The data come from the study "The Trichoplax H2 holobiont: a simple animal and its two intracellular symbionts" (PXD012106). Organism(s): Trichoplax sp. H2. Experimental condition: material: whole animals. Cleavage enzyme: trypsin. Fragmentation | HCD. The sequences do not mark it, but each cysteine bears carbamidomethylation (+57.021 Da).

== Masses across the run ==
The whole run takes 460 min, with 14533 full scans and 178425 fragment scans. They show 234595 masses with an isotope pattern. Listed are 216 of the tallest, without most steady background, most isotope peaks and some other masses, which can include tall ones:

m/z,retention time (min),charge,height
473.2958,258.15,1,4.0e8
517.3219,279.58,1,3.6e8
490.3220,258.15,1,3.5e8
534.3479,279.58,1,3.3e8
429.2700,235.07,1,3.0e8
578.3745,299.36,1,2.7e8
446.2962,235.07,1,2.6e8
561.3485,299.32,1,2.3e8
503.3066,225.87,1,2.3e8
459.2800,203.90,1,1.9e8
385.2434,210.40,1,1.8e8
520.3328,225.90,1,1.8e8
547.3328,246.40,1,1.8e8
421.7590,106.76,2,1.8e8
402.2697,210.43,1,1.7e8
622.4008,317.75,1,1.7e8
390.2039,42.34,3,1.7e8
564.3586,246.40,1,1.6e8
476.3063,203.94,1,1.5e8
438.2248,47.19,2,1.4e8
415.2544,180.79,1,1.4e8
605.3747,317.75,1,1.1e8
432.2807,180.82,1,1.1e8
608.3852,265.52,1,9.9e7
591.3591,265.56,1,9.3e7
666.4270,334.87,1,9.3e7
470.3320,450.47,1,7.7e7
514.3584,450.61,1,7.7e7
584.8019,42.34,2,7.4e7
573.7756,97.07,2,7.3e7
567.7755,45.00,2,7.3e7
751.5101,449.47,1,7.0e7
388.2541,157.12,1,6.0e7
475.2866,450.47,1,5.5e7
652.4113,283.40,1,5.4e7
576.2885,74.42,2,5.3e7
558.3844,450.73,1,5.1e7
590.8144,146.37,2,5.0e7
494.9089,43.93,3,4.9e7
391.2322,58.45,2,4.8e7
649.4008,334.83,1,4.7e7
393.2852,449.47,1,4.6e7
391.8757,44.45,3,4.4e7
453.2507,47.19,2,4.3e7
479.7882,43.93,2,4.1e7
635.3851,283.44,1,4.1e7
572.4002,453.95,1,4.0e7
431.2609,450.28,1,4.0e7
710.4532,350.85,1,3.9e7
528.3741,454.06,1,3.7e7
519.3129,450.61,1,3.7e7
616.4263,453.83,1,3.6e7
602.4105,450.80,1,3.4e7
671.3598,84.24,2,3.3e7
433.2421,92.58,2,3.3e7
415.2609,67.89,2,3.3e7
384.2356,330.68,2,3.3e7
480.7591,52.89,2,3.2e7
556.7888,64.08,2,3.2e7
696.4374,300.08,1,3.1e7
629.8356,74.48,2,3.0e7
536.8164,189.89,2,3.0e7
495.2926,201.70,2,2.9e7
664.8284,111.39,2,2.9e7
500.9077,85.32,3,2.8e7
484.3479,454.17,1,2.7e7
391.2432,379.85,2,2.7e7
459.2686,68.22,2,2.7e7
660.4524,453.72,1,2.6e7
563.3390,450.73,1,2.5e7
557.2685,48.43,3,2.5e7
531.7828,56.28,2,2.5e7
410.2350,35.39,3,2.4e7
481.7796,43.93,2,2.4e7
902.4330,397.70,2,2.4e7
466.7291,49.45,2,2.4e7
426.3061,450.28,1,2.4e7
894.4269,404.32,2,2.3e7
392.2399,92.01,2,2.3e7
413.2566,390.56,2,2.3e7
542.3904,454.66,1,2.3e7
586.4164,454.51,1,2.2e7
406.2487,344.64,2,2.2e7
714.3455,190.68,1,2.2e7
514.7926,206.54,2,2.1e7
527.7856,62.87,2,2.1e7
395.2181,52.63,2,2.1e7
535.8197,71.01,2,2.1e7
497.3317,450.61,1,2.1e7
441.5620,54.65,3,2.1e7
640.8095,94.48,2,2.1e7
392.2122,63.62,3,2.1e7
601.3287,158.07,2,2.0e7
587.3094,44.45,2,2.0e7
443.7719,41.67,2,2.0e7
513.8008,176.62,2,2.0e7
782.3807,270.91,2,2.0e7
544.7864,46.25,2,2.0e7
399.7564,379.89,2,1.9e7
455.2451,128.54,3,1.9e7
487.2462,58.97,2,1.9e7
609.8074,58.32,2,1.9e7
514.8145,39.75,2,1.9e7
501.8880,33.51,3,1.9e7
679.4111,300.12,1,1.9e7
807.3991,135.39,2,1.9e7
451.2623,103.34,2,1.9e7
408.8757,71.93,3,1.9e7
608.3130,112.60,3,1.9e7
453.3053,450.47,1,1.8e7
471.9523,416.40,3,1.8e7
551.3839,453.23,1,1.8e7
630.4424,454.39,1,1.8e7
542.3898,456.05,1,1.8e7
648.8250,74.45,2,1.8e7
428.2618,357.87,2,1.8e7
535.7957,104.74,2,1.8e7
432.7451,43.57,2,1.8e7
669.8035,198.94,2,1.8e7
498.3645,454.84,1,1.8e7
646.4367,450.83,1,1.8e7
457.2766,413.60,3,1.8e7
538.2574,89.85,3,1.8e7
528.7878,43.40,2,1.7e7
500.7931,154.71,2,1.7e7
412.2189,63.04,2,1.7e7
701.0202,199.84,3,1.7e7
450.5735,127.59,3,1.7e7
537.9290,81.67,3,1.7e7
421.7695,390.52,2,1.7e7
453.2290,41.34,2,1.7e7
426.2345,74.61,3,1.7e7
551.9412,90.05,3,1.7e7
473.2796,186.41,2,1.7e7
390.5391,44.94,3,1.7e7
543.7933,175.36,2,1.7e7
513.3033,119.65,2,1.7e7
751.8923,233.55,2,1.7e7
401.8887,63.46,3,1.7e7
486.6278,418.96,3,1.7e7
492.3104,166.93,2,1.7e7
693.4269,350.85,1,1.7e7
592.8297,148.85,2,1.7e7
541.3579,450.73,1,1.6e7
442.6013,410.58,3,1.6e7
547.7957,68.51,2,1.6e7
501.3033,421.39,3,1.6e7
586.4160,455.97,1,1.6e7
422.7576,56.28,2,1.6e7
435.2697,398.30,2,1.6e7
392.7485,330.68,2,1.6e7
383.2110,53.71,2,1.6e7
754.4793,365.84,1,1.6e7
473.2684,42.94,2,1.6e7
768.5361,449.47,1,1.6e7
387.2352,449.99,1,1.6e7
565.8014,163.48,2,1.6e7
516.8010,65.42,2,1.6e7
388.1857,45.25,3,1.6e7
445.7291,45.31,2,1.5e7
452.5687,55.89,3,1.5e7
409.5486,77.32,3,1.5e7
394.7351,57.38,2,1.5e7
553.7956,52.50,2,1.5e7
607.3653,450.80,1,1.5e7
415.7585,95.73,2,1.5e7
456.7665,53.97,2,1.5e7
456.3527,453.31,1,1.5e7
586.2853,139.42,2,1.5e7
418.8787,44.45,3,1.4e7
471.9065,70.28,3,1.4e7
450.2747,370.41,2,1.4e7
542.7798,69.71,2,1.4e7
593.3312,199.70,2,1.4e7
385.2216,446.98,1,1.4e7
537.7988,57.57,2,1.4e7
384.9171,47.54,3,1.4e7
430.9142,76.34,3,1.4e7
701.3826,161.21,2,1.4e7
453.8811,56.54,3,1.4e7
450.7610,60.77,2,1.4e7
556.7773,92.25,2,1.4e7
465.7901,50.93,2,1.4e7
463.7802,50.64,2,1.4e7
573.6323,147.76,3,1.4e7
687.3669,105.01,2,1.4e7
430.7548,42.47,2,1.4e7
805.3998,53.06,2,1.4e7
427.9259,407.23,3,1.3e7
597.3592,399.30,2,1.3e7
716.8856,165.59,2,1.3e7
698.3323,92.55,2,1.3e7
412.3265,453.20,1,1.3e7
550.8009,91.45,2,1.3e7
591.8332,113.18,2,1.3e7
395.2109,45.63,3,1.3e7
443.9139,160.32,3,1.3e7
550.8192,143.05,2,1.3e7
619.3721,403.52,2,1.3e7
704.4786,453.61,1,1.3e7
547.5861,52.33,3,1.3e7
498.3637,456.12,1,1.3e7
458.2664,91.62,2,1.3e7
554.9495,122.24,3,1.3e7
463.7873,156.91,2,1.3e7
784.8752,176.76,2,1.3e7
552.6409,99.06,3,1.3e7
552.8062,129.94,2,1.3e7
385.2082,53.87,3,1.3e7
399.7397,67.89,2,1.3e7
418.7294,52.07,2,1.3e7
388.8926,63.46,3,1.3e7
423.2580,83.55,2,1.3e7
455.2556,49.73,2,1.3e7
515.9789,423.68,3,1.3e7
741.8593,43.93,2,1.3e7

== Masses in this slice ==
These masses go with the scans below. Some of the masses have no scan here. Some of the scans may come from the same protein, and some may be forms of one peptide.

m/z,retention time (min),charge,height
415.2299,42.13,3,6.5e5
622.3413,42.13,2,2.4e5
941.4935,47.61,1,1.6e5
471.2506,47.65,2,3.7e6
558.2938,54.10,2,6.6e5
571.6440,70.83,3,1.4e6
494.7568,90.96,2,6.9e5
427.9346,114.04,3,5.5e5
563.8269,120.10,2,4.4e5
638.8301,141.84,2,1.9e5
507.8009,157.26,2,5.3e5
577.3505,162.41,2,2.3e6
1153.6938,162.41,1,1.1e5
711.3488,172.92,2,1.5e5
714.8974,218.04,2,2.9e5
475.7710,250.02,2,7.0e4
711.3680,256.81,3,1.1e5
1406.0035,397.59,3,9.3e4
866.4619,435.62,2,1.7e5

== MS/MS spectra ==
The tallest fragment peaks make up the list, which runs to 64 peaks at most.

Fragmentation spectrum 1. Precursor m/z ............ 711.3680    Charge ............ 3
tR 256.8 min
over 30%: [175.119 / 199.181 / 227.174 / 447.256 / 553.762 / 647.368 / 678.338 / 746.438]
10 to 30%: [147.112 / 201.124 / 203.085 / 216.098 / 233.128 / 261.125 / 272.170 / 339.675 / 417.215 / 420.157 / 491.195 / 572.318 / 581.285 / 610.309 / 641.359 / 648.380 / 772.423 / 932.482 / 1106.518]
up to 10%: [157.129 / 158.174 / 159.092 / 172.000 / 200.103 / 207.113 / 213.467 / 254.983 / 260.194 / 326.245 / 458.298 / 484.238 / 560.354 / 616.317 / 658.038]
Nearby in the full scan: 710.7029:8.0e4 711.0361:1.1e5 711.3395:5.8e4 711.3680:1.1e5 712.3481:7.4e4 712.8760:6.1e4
Explained peaks: -
Possible peptides: unknown

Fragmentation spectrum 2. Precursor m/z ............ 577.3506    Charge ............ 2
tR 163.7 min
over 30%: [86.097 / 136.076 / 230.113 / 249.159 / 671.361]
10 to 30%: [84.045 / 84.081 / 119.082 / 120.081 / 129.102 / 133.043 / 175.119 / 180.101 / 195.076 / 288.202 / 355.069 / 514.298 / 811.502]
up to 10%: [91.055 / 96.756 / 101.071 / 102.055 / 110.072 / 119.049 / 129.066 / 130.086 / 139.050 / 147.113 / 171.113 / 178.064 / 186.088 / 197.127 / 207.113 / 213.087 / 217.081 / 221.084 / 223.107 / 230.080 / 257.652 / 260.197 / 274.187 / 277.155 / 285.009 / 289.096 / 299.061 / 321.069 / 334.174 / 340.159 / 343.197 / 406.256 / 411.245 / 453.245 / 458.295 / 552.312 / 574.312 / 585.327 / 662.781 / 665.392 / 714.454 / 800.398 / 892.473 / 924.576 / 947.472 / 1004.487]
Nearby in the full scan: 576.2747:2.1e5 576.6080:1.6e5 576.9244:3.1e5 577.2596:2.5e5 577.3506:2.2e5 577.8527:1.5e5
Explained peaks:
ion	m/z
Q-17 immonium	84.045
K-17 immonium	84.081
L/I immonium	86.097
Q immonium	101.071
y1-18	129.102
y1-17	130.086
y1	147.113
b2-17	213.087
b2	230.113
y2	260.197
internal PGGQ	340.159
b3	343.197
y8^2+	406.256
internal PGGQI	453.245
internal PGGQIV	552.312
y7	714.454
y8	811.502
Possible peptides:
1. TQLPGGQIVIK, 99%

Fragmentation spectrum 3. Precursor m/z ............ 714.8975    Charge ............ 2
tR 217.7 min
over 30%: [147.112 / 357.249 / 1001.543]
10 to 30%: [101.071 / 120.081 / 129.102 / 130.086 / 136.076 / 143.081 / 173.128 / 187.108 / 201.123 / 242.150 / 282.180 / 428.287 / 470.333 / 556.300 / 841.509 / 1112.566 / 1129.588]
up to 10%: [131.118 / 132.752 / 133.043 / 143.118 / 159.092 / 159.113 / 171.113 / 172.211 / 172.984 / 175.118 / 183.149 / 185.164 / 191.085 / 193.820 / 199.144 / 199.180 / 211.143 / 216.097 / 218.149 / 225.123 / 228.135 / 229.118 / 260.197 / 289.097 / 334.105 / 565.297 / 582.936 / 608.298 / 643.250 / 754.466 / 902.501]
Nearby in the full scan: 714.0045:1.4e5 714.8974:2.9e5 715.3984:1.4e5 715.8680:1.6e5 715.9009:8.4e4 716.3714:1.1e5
Explained peaks:
ion	m/z
Q immonium	101.071
y1-18	129.102
y1-17	130.086
C(cam) immonium	133.043
y1	147.112
a2	159.113
internal SI-28	173.128
internal LP-28	183.149
b2	187.108
internal SI	201.123
internal LP	211.143
internal NL	228.135
internal IQ	242.150
y2	260.197
b3-18	282.180
internal QC	289.097
y3	357.249
y4	470.333
y10-18^2+	556.300
y8	841.509
y9	1001.543
y10-17	1112.566
Possible peptides:
1. VSIQCSGNLLPIK, 99%

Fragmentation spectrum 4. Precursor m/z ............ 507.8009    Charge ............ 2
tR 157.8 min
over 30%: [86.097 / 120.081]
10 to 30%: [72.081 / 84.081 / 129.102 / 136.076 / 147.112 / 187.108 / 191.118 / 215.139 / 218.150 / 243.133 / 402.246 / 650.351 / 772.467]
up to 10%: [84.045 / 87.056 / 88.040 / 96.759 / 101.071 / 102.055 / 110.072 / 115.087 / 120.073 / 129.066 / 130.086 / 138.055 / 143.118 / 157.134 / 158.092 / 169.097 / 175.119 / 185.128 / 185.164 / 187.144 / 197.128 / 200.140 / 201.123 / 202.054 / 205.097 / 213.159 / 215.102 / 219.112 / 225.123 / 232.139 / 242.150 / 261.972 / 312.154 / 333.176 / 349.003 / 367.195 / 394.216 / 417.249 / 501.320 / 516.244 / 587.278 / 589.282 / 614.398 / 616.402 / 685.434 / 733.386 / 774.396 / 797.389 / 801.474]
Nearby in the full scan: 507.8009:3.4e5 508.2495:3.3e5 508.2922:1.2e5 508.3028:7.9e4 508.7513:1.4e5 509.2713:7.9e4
Explained peaks:
ion	m/z
V immonium	72.081
E-18 immonium	84.045
L/I immonium	86.097
E immonium	102.055
internal AL-28	157.134
y1-17	158.092
y1	175.119
internal AL	185.128
internal LV-28	185.164
internal LV	213.159
a2	215.139
b2-18	225.123
y2	232.139
b2	243.133
b3-18	312.154
y4	402.246
y6	614.398
y7	685.434
y8	772.467
Possible peptides:
1. LESALVGIGR, 99%

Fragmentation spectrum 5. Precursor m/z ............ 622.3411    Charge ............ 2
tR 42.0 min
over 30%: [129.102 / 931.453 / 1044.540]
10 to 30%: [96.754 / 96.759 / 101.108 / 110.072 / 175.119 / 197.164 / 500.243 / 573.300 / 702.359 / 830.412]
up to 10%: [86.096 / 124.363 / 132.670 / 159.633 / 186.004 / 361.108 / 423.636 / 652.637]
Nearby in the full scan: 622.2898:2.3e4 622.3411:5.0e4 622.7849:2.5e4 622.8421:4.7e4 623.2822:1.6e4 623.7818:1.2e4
Explained peaks:
ion	m/z
L/I immonium	86.096
a1	101.108
y1	175.119
y7	702.359
y8	830.412
y9	931.453
y10	1044.540
Possible peptides:
1. KALTQGNVEGAR, 90%

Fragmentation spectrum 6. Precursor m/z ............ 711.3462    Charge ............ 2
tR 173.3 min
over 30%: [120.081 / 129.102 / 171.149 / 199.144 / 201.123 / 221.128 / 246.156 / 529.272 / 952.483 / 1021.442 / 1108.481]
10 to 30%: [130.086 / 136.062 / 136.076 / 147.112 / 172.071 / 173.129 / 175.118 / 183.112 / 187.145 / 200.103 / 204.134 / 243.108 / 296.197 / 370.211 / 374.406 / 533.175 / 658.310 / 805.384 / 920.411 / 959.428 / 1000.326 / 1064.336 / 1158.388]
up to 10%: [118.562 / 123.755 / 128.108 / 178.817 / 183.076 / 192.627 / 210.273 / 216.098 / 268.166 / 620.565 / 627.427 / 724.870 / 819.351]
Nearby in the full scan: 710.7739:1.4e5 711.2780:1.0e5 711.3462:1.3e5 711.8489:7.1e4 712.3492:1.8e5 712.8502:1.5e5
Explained peaks:
ion	m/z
F immonium	120.081
a2	173.129
y1	175.118
b2-18	183.112
b2	201.123
y2	246.156
b3-18	296.197
y5	529.272
y6	658.310
y7	805.384
y8	920.411
y9	1021.442
y10	1108.481
Possible peptides:
1. VTISTDFEPADAR, 99%

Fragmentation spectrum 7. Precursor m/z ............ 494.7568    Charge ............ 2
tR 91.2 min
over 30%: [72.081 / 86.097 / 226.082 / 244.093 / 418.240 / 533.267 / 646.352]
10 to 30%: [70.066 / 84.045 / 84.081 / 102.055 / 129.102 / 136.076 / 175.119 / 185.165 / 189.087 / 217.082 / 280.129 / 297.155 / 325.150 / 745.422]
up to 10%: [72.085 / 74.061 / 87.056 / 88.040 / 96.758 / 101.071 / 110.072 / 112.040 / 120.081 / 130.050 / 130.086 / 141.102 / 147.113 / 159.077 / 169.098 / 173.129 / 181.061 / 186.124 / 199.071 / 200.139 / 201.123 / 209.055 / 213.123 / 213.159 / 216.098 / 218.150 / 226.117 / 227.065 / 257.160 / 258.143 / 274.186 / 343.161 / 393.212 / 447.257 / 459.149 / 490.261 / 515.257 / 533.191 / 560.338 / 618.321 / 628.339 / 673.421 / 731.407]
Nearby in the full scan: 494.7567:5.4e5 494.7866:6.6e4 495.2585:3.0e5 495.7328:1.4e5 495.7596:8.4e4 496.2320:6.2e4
Explained peaks:
ion	m/z
V immonium	72.081
E-18 immonium	84.045
L/I immonium	86.097
N immonium	87.056
D immonium	88.040
a1	102.055
y1	175.119
internal VL-28	185.165
internal VL	213.159
a2	216.098
b2-18	226.082
b2-17	227.065
b2	244.093
y2-17	257.160
y2	274.186
b3-18	325.150
b3	343.161
y4	418.240
y5-18	515.257
y5	533.267
y6-18	628.339
y6	646.352
y7	745.422
Possible peptides:
1. ENVLDGSVR, 99%

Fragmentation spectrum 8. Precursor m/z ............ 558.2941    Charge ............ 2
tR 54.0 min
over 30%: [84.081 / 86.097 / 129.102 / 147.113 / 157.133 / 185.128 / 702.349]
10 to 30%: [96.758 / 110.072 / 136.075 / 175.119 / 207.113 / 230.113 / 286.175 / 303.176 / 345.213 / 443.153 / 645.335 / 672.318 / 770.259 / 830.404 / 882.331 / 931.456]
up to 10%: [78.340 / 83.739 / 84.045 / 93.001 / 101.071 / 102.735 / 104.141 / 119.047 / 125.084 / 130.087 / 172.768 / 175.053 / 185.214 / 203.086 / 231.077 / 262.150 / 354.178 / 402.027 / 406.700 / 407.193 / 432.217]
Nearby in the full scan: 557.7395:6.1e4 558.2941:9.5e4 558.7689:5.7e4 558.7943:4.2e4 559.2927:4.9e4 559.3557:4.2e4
Compared with scan 5, the neutral mass is about 128.09 Da lighter. Recurring here: scan 5's y1, y7, y8 and y9.
Explained peaks:
ion	m/z
E-18 immonium	84.045
L/I immonium	86.097
Q immonium	101.071
a2	157.133
y1	175.119
b2	185.128
internal TQ	230.113
b3	286.175
y3	303.176
y8-18^2+	406.700
y8-17^2+	407.193
y4	432.217
y6	645.335
y7	702.349
y8	830.404
y9	931.456
Possible peptides:
1. ALTQGNVEGAR, 99%

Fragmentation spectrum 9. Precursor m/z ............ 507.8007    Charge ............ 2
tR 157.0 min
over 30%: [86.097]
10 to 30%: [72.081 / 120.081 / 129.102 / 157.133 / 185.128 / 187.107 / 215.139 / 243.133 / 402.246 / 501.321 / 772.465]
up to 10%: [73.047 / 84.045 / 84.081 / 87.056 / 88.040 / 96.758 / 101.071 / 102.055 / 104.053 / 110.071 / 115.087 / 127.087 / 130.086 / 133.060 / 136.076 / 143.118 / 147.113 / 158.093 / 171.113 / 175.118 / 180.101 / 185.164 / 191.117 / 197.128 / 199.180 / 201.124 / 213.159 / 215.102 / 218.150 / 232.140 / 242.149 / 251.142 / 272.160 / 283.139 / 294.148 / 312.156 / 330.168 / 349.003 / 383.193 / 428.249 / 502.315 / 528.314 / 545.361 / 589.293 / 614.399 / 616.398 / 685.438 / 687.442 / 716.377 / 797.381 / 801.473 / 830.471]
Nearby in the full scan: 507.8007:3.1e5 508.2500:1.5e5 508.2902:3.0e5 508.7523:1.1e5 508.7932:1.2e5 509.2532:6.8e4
Same precursor as scan 4. The peaks in common include that scan's b2, y1, y2, y4, y6, y7 and y8.
Explained peaks:
ion	m/z
V immonium	72.081
E-18 immonium	84.045
L/I immonium	86.097
E immonium	102.055
internal GI-28	143.118
internal AL-28	157.133
y1-17	158.093
internal GI	171.113
y1	175.118
internal AL	185.128
internal LV-28	185.164
internal LV	213.159
a2	215.139
y2	232.140
b2	243.133
internal SAL	272.160
b3-18	312.156
b3	330.168
b4-18	383.193
y4	402.246
y5	501.321
y6	614.399
y7	685.438
y8	772.465
Possible peptides:
1. LESALVGIGR, 99%

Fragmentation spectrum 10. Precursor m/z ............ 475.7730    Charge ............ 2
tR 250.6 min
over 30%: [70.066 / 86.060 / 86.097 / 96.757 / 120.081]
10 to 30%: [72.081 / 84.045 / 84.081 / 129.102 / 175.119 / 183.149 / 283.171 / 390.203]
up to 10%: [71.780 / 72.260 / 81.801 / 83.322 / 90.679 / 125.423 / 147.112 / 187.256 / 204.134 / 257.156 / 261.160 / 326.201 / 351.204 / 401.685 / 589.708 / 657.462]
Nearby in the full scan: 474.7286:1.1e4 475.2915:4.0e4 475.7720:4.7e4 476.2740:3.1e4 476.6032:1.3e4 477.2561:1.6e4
Explained peaks: -
Possible peptides: unknown

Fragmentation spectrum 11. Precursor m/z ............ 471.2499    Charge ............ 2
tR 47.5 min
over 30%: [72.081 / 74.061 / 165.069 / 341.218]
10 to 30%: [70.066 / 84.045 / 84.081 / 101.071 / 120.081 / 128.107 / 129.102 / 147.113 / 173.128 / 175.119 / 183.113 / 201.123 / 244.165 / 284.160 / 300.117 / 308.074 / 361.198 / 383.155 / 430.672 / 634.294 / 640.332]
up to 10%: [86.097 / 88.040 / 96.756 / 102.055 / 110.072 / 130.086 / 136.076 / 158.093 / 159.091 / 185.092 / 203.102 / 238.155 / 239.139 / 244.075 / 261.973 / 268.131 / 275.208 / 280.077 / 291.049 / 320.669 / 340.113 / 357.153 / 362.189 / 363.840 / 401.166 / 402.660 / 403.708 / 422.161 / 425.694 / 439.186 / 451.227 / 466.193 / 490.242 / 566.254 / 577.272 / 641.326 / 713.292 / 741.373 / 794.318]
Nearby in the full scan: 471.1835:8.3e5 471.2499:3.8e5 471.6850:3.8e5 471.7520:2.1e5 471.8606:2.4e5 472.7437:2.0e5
Explained peaks:
ion	m/z
P immonium	70.066
V immonium	72.081
T immonium	74.061
K-17 immonium	84.081
D immonium	88.040
y1-18	129.102
y1-17	130.086
y1	147.113
a2	173.128
b2-18	183.113
internal PS	185.092
b2	201.123
internal TT	203.102
y2	244.165
b3-18	284.160
internal PSD	300.117
y6^2+	320.669
y3	341.218
y7-18^2+	362.189
internal TPSD	401.166
y6	640.332
y7	741.373
Possible peptides:
1. VTTPSDPPK, 98%

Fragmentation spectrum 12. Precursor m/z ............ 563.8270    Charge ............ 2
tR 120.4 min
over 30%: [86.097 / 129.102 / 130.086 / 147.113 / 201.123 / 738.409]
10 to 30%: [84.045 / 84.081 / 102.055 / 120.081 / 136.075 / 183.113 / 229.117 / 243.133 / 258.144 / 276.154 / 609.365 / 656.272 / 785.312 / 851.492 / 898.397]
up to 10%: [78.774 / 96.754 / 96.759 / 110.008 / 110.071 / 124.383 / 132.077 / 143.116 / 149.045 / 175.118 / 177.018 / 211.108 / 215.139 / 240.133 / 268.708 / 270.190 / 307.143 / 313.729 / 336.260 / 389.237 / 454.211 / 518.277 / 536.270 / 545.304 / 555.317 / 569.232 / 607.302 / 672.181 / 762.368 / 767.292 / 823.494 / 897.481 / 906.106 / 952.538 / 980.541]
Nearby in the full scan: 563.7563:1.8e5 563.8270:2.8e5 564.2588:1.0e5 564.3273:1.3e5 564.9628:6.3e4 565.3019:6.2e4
Explained peaks:
ion	m/z
E-18 immonium	84.045
K-17 immonium	84.081
L/I immonium	86.097
E immonium	102.055
y1-18	129.102
y1-17	130.086
y1	147.113
internal LE-28	215.139
internal LE	243.133
y2-18	258.144
b2	270.190
y2	276.154
y3	389.237
y4	518.277
precursor-17^2+	555.317
b5	609.365
b6	738.409
a7	823.494
b7	851.492
y8-18	952.538
b8	980.541
Possible peptides:
1. RLPLEEIEK, 99%
Likely interfering peptide: EVLESDFCK [z=2] - b2 229.117, y2 307.143, y3 454.211, y4 569.232, y6 785.312, y7 898.397

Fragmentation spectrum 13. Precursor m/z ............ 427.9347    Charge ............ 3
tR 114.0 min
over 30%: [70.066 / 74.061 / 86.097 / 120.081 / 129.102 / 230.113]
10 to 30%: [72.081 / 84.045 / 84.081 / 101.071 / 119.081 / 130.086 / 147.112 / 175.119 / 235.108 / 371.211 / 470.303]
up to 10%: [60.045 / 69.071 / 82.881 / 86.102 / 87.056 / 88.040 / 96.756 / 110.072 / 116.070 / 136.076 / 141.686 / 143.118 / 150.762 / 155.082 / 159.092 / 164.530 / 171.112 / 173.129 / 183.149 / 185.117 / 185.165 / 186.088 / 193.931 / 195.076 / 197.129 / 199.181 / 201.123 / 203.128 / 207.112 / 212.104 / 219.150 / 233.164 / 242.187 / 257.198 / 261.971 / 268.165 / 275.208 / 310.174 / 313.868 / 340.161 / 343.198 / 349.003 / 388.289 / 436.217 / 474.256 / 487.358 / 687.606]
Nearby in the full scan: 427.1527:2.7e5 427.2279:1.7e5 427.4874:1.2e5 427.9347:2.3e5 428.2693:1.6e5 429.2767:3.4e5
Compared with scan 2, this peptide measures about 128.10 Da heavier. The peaks in common include that scan's b2, b3 and y1. Shifted by that mass, divided by the ion's charge: scan 2's y2 to 388.289 (y3 here), y8^2+ to 470.303 (y9^2+ here).
Explained peaks:
ion	m/z
P immonium	70.066
V immonium	72.081
y1^2+	74.061
Q-17 immonium	84.045
K-17 immonium	84.081
L/I immonium	86.097
Q immonium	101.071
y1-18	129.102
y1-17	130.086
y1	147.112
internal PG	155.082
internal GQ	186.088
b2-18	212.104
b2	230.113
internal IK	242.187
y2-18	257.198
internal LPG	268.165
y2	275.208
internal PGGQ	340.161
b3	343.198
y3	388.289
y9^2+	470.303
y4	487.358
Possible peptides:
1. TQLPGGQIVIKK, 99%

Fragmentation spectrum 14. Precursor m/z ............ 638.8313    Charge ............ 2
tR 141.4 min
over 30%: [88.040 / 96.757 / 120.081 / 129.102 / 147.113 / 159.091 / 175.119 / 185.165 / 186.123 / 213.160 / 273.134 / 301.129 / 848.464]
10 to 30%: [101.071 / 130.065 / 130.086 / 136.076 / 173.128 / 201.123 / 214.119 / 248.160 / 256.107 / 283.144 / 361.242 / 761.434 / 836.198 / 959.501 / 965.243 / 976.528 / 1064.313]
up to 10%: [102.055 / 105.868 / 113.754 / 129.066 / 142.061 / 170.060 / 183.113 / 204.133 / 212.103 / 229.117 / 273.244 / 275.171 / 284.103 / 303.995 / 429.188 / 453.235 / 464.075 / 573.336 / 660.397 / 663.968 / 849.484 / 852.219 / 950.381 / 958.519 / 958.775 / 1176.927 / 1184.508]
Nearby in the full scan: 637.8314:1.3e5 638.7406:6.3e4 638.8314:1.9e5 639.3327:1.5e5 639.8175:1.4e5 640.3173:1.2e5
Explained peaks:
ion	m/z
Q immonium	101.071
E immonium	102.055
y1-18	129.102
y1-17	130.086
y1	147.113
W immonium	159.091
y2	248.160
a2	273.134
b2-17	284.103
b2	301.129
y3	361.242
b3	429.188
y6	660.397
y7	761.434
y8	848.464
y9-18	958.519
y9-17	959.501
y9	976.528
Possible peptides:
1. NWQSTEAVLTK, 99%

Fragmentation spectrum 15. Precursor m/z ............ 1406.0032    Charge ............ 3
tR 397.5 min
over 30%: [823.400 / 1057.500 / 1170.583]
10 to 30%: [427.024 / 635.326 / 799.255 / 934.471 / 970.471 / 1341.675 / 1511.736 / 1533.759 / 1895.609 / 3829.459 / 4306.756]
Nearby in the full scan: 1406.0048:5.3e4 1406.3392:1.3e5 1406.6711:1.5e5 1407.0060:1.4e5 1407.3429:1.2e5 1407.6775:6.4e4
Explained peaks:
ion	m/z
y5	635.326
y7	823.400
y8	970.471
y9	1057.500
y10	1170.583
y14	1511.736
Possible peptides:
1. SITPYDKQPQWEDITDSTEIIDEGNGILSFSTNQFAR, 60%

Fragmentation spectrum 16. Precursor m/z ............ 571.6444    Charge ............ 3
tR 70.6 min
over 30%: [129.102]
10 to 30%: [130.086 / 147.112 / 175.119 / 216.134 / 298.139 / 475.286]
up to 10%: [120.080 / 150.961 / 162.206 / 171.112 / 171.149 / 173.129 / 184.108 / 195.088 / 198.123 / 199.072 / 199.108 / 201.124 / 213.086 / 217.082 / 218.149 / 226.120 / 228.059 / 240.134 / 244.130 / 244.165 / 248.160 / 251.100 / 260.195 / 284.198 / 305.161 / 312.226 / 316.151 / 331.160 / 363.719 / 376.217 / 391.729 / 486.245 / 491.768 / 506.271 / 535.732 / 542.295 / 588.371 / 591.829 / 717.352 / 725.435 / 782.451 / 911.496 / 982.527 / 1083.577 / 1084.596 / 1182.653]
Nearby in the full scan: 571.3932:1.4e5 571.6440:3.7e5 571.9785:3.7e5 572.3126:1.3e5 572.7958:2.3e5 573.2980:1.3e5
Explained peaks:
ion	m/z
y1-18	129.102
y1-17	130.086
y1	147.112
b2-18	198.123
b2-17	199.108
b2	216.134
y2	248.160
internal DTV-18	298.139
internal DTV	316.151
b3	331.160
y3	376.217
y7^2+	391.729
y4	475.286
y9^2+	491.768
y10^2+	542.295
y5	588.371
y11^2+	591.829
y6	725.435
y7	782.451
y8	911.496
y9	982.527
y10	1083.577
y11	1182.653
Possible peptides:
1. SKDTVVTAEGHIVQTK, 99%

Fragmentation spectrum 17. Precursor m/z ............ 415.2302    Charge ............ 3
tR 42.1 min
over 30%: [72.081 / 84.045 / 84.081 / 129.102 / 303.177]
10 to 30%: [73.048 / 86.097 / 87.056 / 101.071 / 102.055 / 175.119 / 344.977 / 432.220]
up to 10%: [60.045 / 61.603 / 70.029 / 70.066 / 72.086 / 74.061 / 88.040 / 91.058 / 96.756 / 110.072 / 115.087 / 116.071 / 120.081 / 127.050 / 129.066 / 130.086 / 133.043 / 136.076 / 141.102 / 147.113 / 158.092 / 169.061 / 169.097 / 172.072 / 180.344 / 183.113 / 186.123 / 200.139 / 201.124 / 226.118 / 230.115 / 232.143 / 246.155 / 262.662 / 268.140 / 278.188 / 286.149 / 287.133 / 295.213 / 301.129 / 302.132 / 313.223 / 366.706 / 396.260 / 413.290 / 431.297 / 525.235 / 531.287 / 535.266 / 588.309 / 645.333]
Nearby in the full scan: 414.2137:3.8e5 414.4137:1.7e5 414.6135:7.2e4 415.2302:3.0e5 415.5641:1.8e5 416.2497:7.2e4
Compared with scan 8, this peptide measures about 128.10 Da heavier. Recurring here: scan 8's y1, y3, y4 and y6. Moved by the same mass: that scan's b2 to 313.223 (b3 here).
Explained peaks:
ion	m/z
V immonium	72.081
T immonium	74.061
E-18 immonium	84.045
K-17 immonium	84.081
L/I immonium	86.097
N immonium	87.056
Q immonium	101.071
E immonium	102.055
internal GA	129.066
y1-17	158.092
internal GN	172.072
y1	175.119
b2-17	183.113
b2	200.139
internal TQ	230.115
y2	246.155
b5-18^2+	262.662
y3-17	286.149
internal TQG	287.133
b3-18	295.213
y3	303.177
b3	313.223
b4-18	396.260
y4	432.220
y5	531.287
y6	645.333
Possible peptides:
1. KALTQGNVEGAR, 99%

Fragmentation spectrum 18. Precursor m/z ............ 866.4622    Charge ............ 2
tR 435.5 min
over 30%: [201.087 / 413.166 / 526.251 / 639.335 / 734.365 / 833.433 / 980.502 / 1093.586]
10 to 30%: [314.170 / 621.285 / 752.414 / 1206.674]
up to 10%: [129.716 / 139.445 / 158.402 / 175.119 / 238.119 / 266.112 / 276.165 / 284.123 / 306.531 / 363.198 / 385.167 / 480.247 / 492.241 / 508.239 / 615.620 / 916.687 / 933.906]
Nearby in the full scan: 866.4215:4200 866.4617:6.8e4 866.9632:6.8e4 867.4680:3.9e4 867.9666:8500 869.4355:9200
Explained peaks:
ion	m/z
y1	175.119
y5	639.335
y6	752.414
b10	980.502
b11	1093.586
Possible peptides:
1. VTTPSDPPKGLMSFVR, 60%

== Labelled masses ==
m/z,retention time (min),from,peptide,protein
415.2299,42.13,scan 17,KALTQGNVEGAR,Uncharacterized protein (B3RJD6)
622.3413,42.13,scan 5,KALTQGNVEGAR,Uncharacterized protein (B3RJD6)
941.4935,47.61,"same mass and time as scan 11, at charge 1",VTTPSDPPK,Death domain-containing protein (B3RVS2)
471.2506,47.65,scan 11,VTTPSDPPK,Death domain-containing protein (B3RVS2)
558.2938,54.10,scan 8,ALTQGNVEGAR,Uncharacterized protein (B3RJD6)
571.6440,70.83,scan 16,SKDTVVTAEGHIVQTK,Death domain-containing protein (B3RVS2)
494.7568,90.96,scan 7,ENVLDGSVR,Death domain-containing protein (B3RVS2)
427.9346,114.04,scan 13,TQLPGGQIVIKK,Death domain-containing protein (B3RVS2)
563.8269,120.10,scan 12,RLPLEEIEK,Death domain-containing protein (B3RVS2)
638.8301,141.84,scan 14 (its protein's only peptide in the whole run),NWQSTEAVLTK,Delta-aminolevulinic acid dehydratase (B3S5A4) (rests on one peptide)
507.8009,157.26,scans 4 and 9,LESALVGIGR,Death domain-containing protein (B3RVS2)
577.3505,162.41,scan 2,TQLPGGQIVIK,Death domain-containing protein (B3RVS2)
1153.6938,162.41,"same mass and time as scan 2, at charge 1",TQLPGGQIVIK,Death domain-containing protein (B3RVS2)
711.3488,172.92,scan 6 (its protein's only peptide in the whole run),VTISTDFEPADAR,Aminopeptidase (B3RHX7) (rests on one peptide)
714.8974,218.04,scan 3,VSIQCSGNLLPIK,Death domain-containing protein (B3RVS2)
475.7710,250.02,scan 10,unknown,-
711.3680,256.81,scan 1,unknown,-
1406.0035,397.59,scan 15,SITPYDKQPQWEDITDSTEIIDEGNGILSFSTNQFAR (uncertain),"Death domain-containing protein (B3RVS2), if the peptide is right"
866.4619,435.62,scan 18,VTTPSDPPKGLMSFVR (uncertain),"Death domain-containing protein (B3RVS2), if the peptide is right"

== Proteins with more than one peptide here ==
- Scans 2, 3, 4, 7, 9, 11, 12, 13 and 16: 8 peptides of Death domain-containing protein (TRIADDRAFT_24276, B3RVS2, Trichoplax adhaerens). These scans cover residues 401-413, 428-445, 579-588, 608-619, 624-632 and 636-651 of its 733 residues. Scans 15 and 18 may belong here too.
- Scans 5, 8 and 17: 2 peptides of Uncharacterized protein (TRIADDRAFT_63571, B3RJD6, Trichoplax adhaerens). These scans cover residues 35-46 of its 197 residues.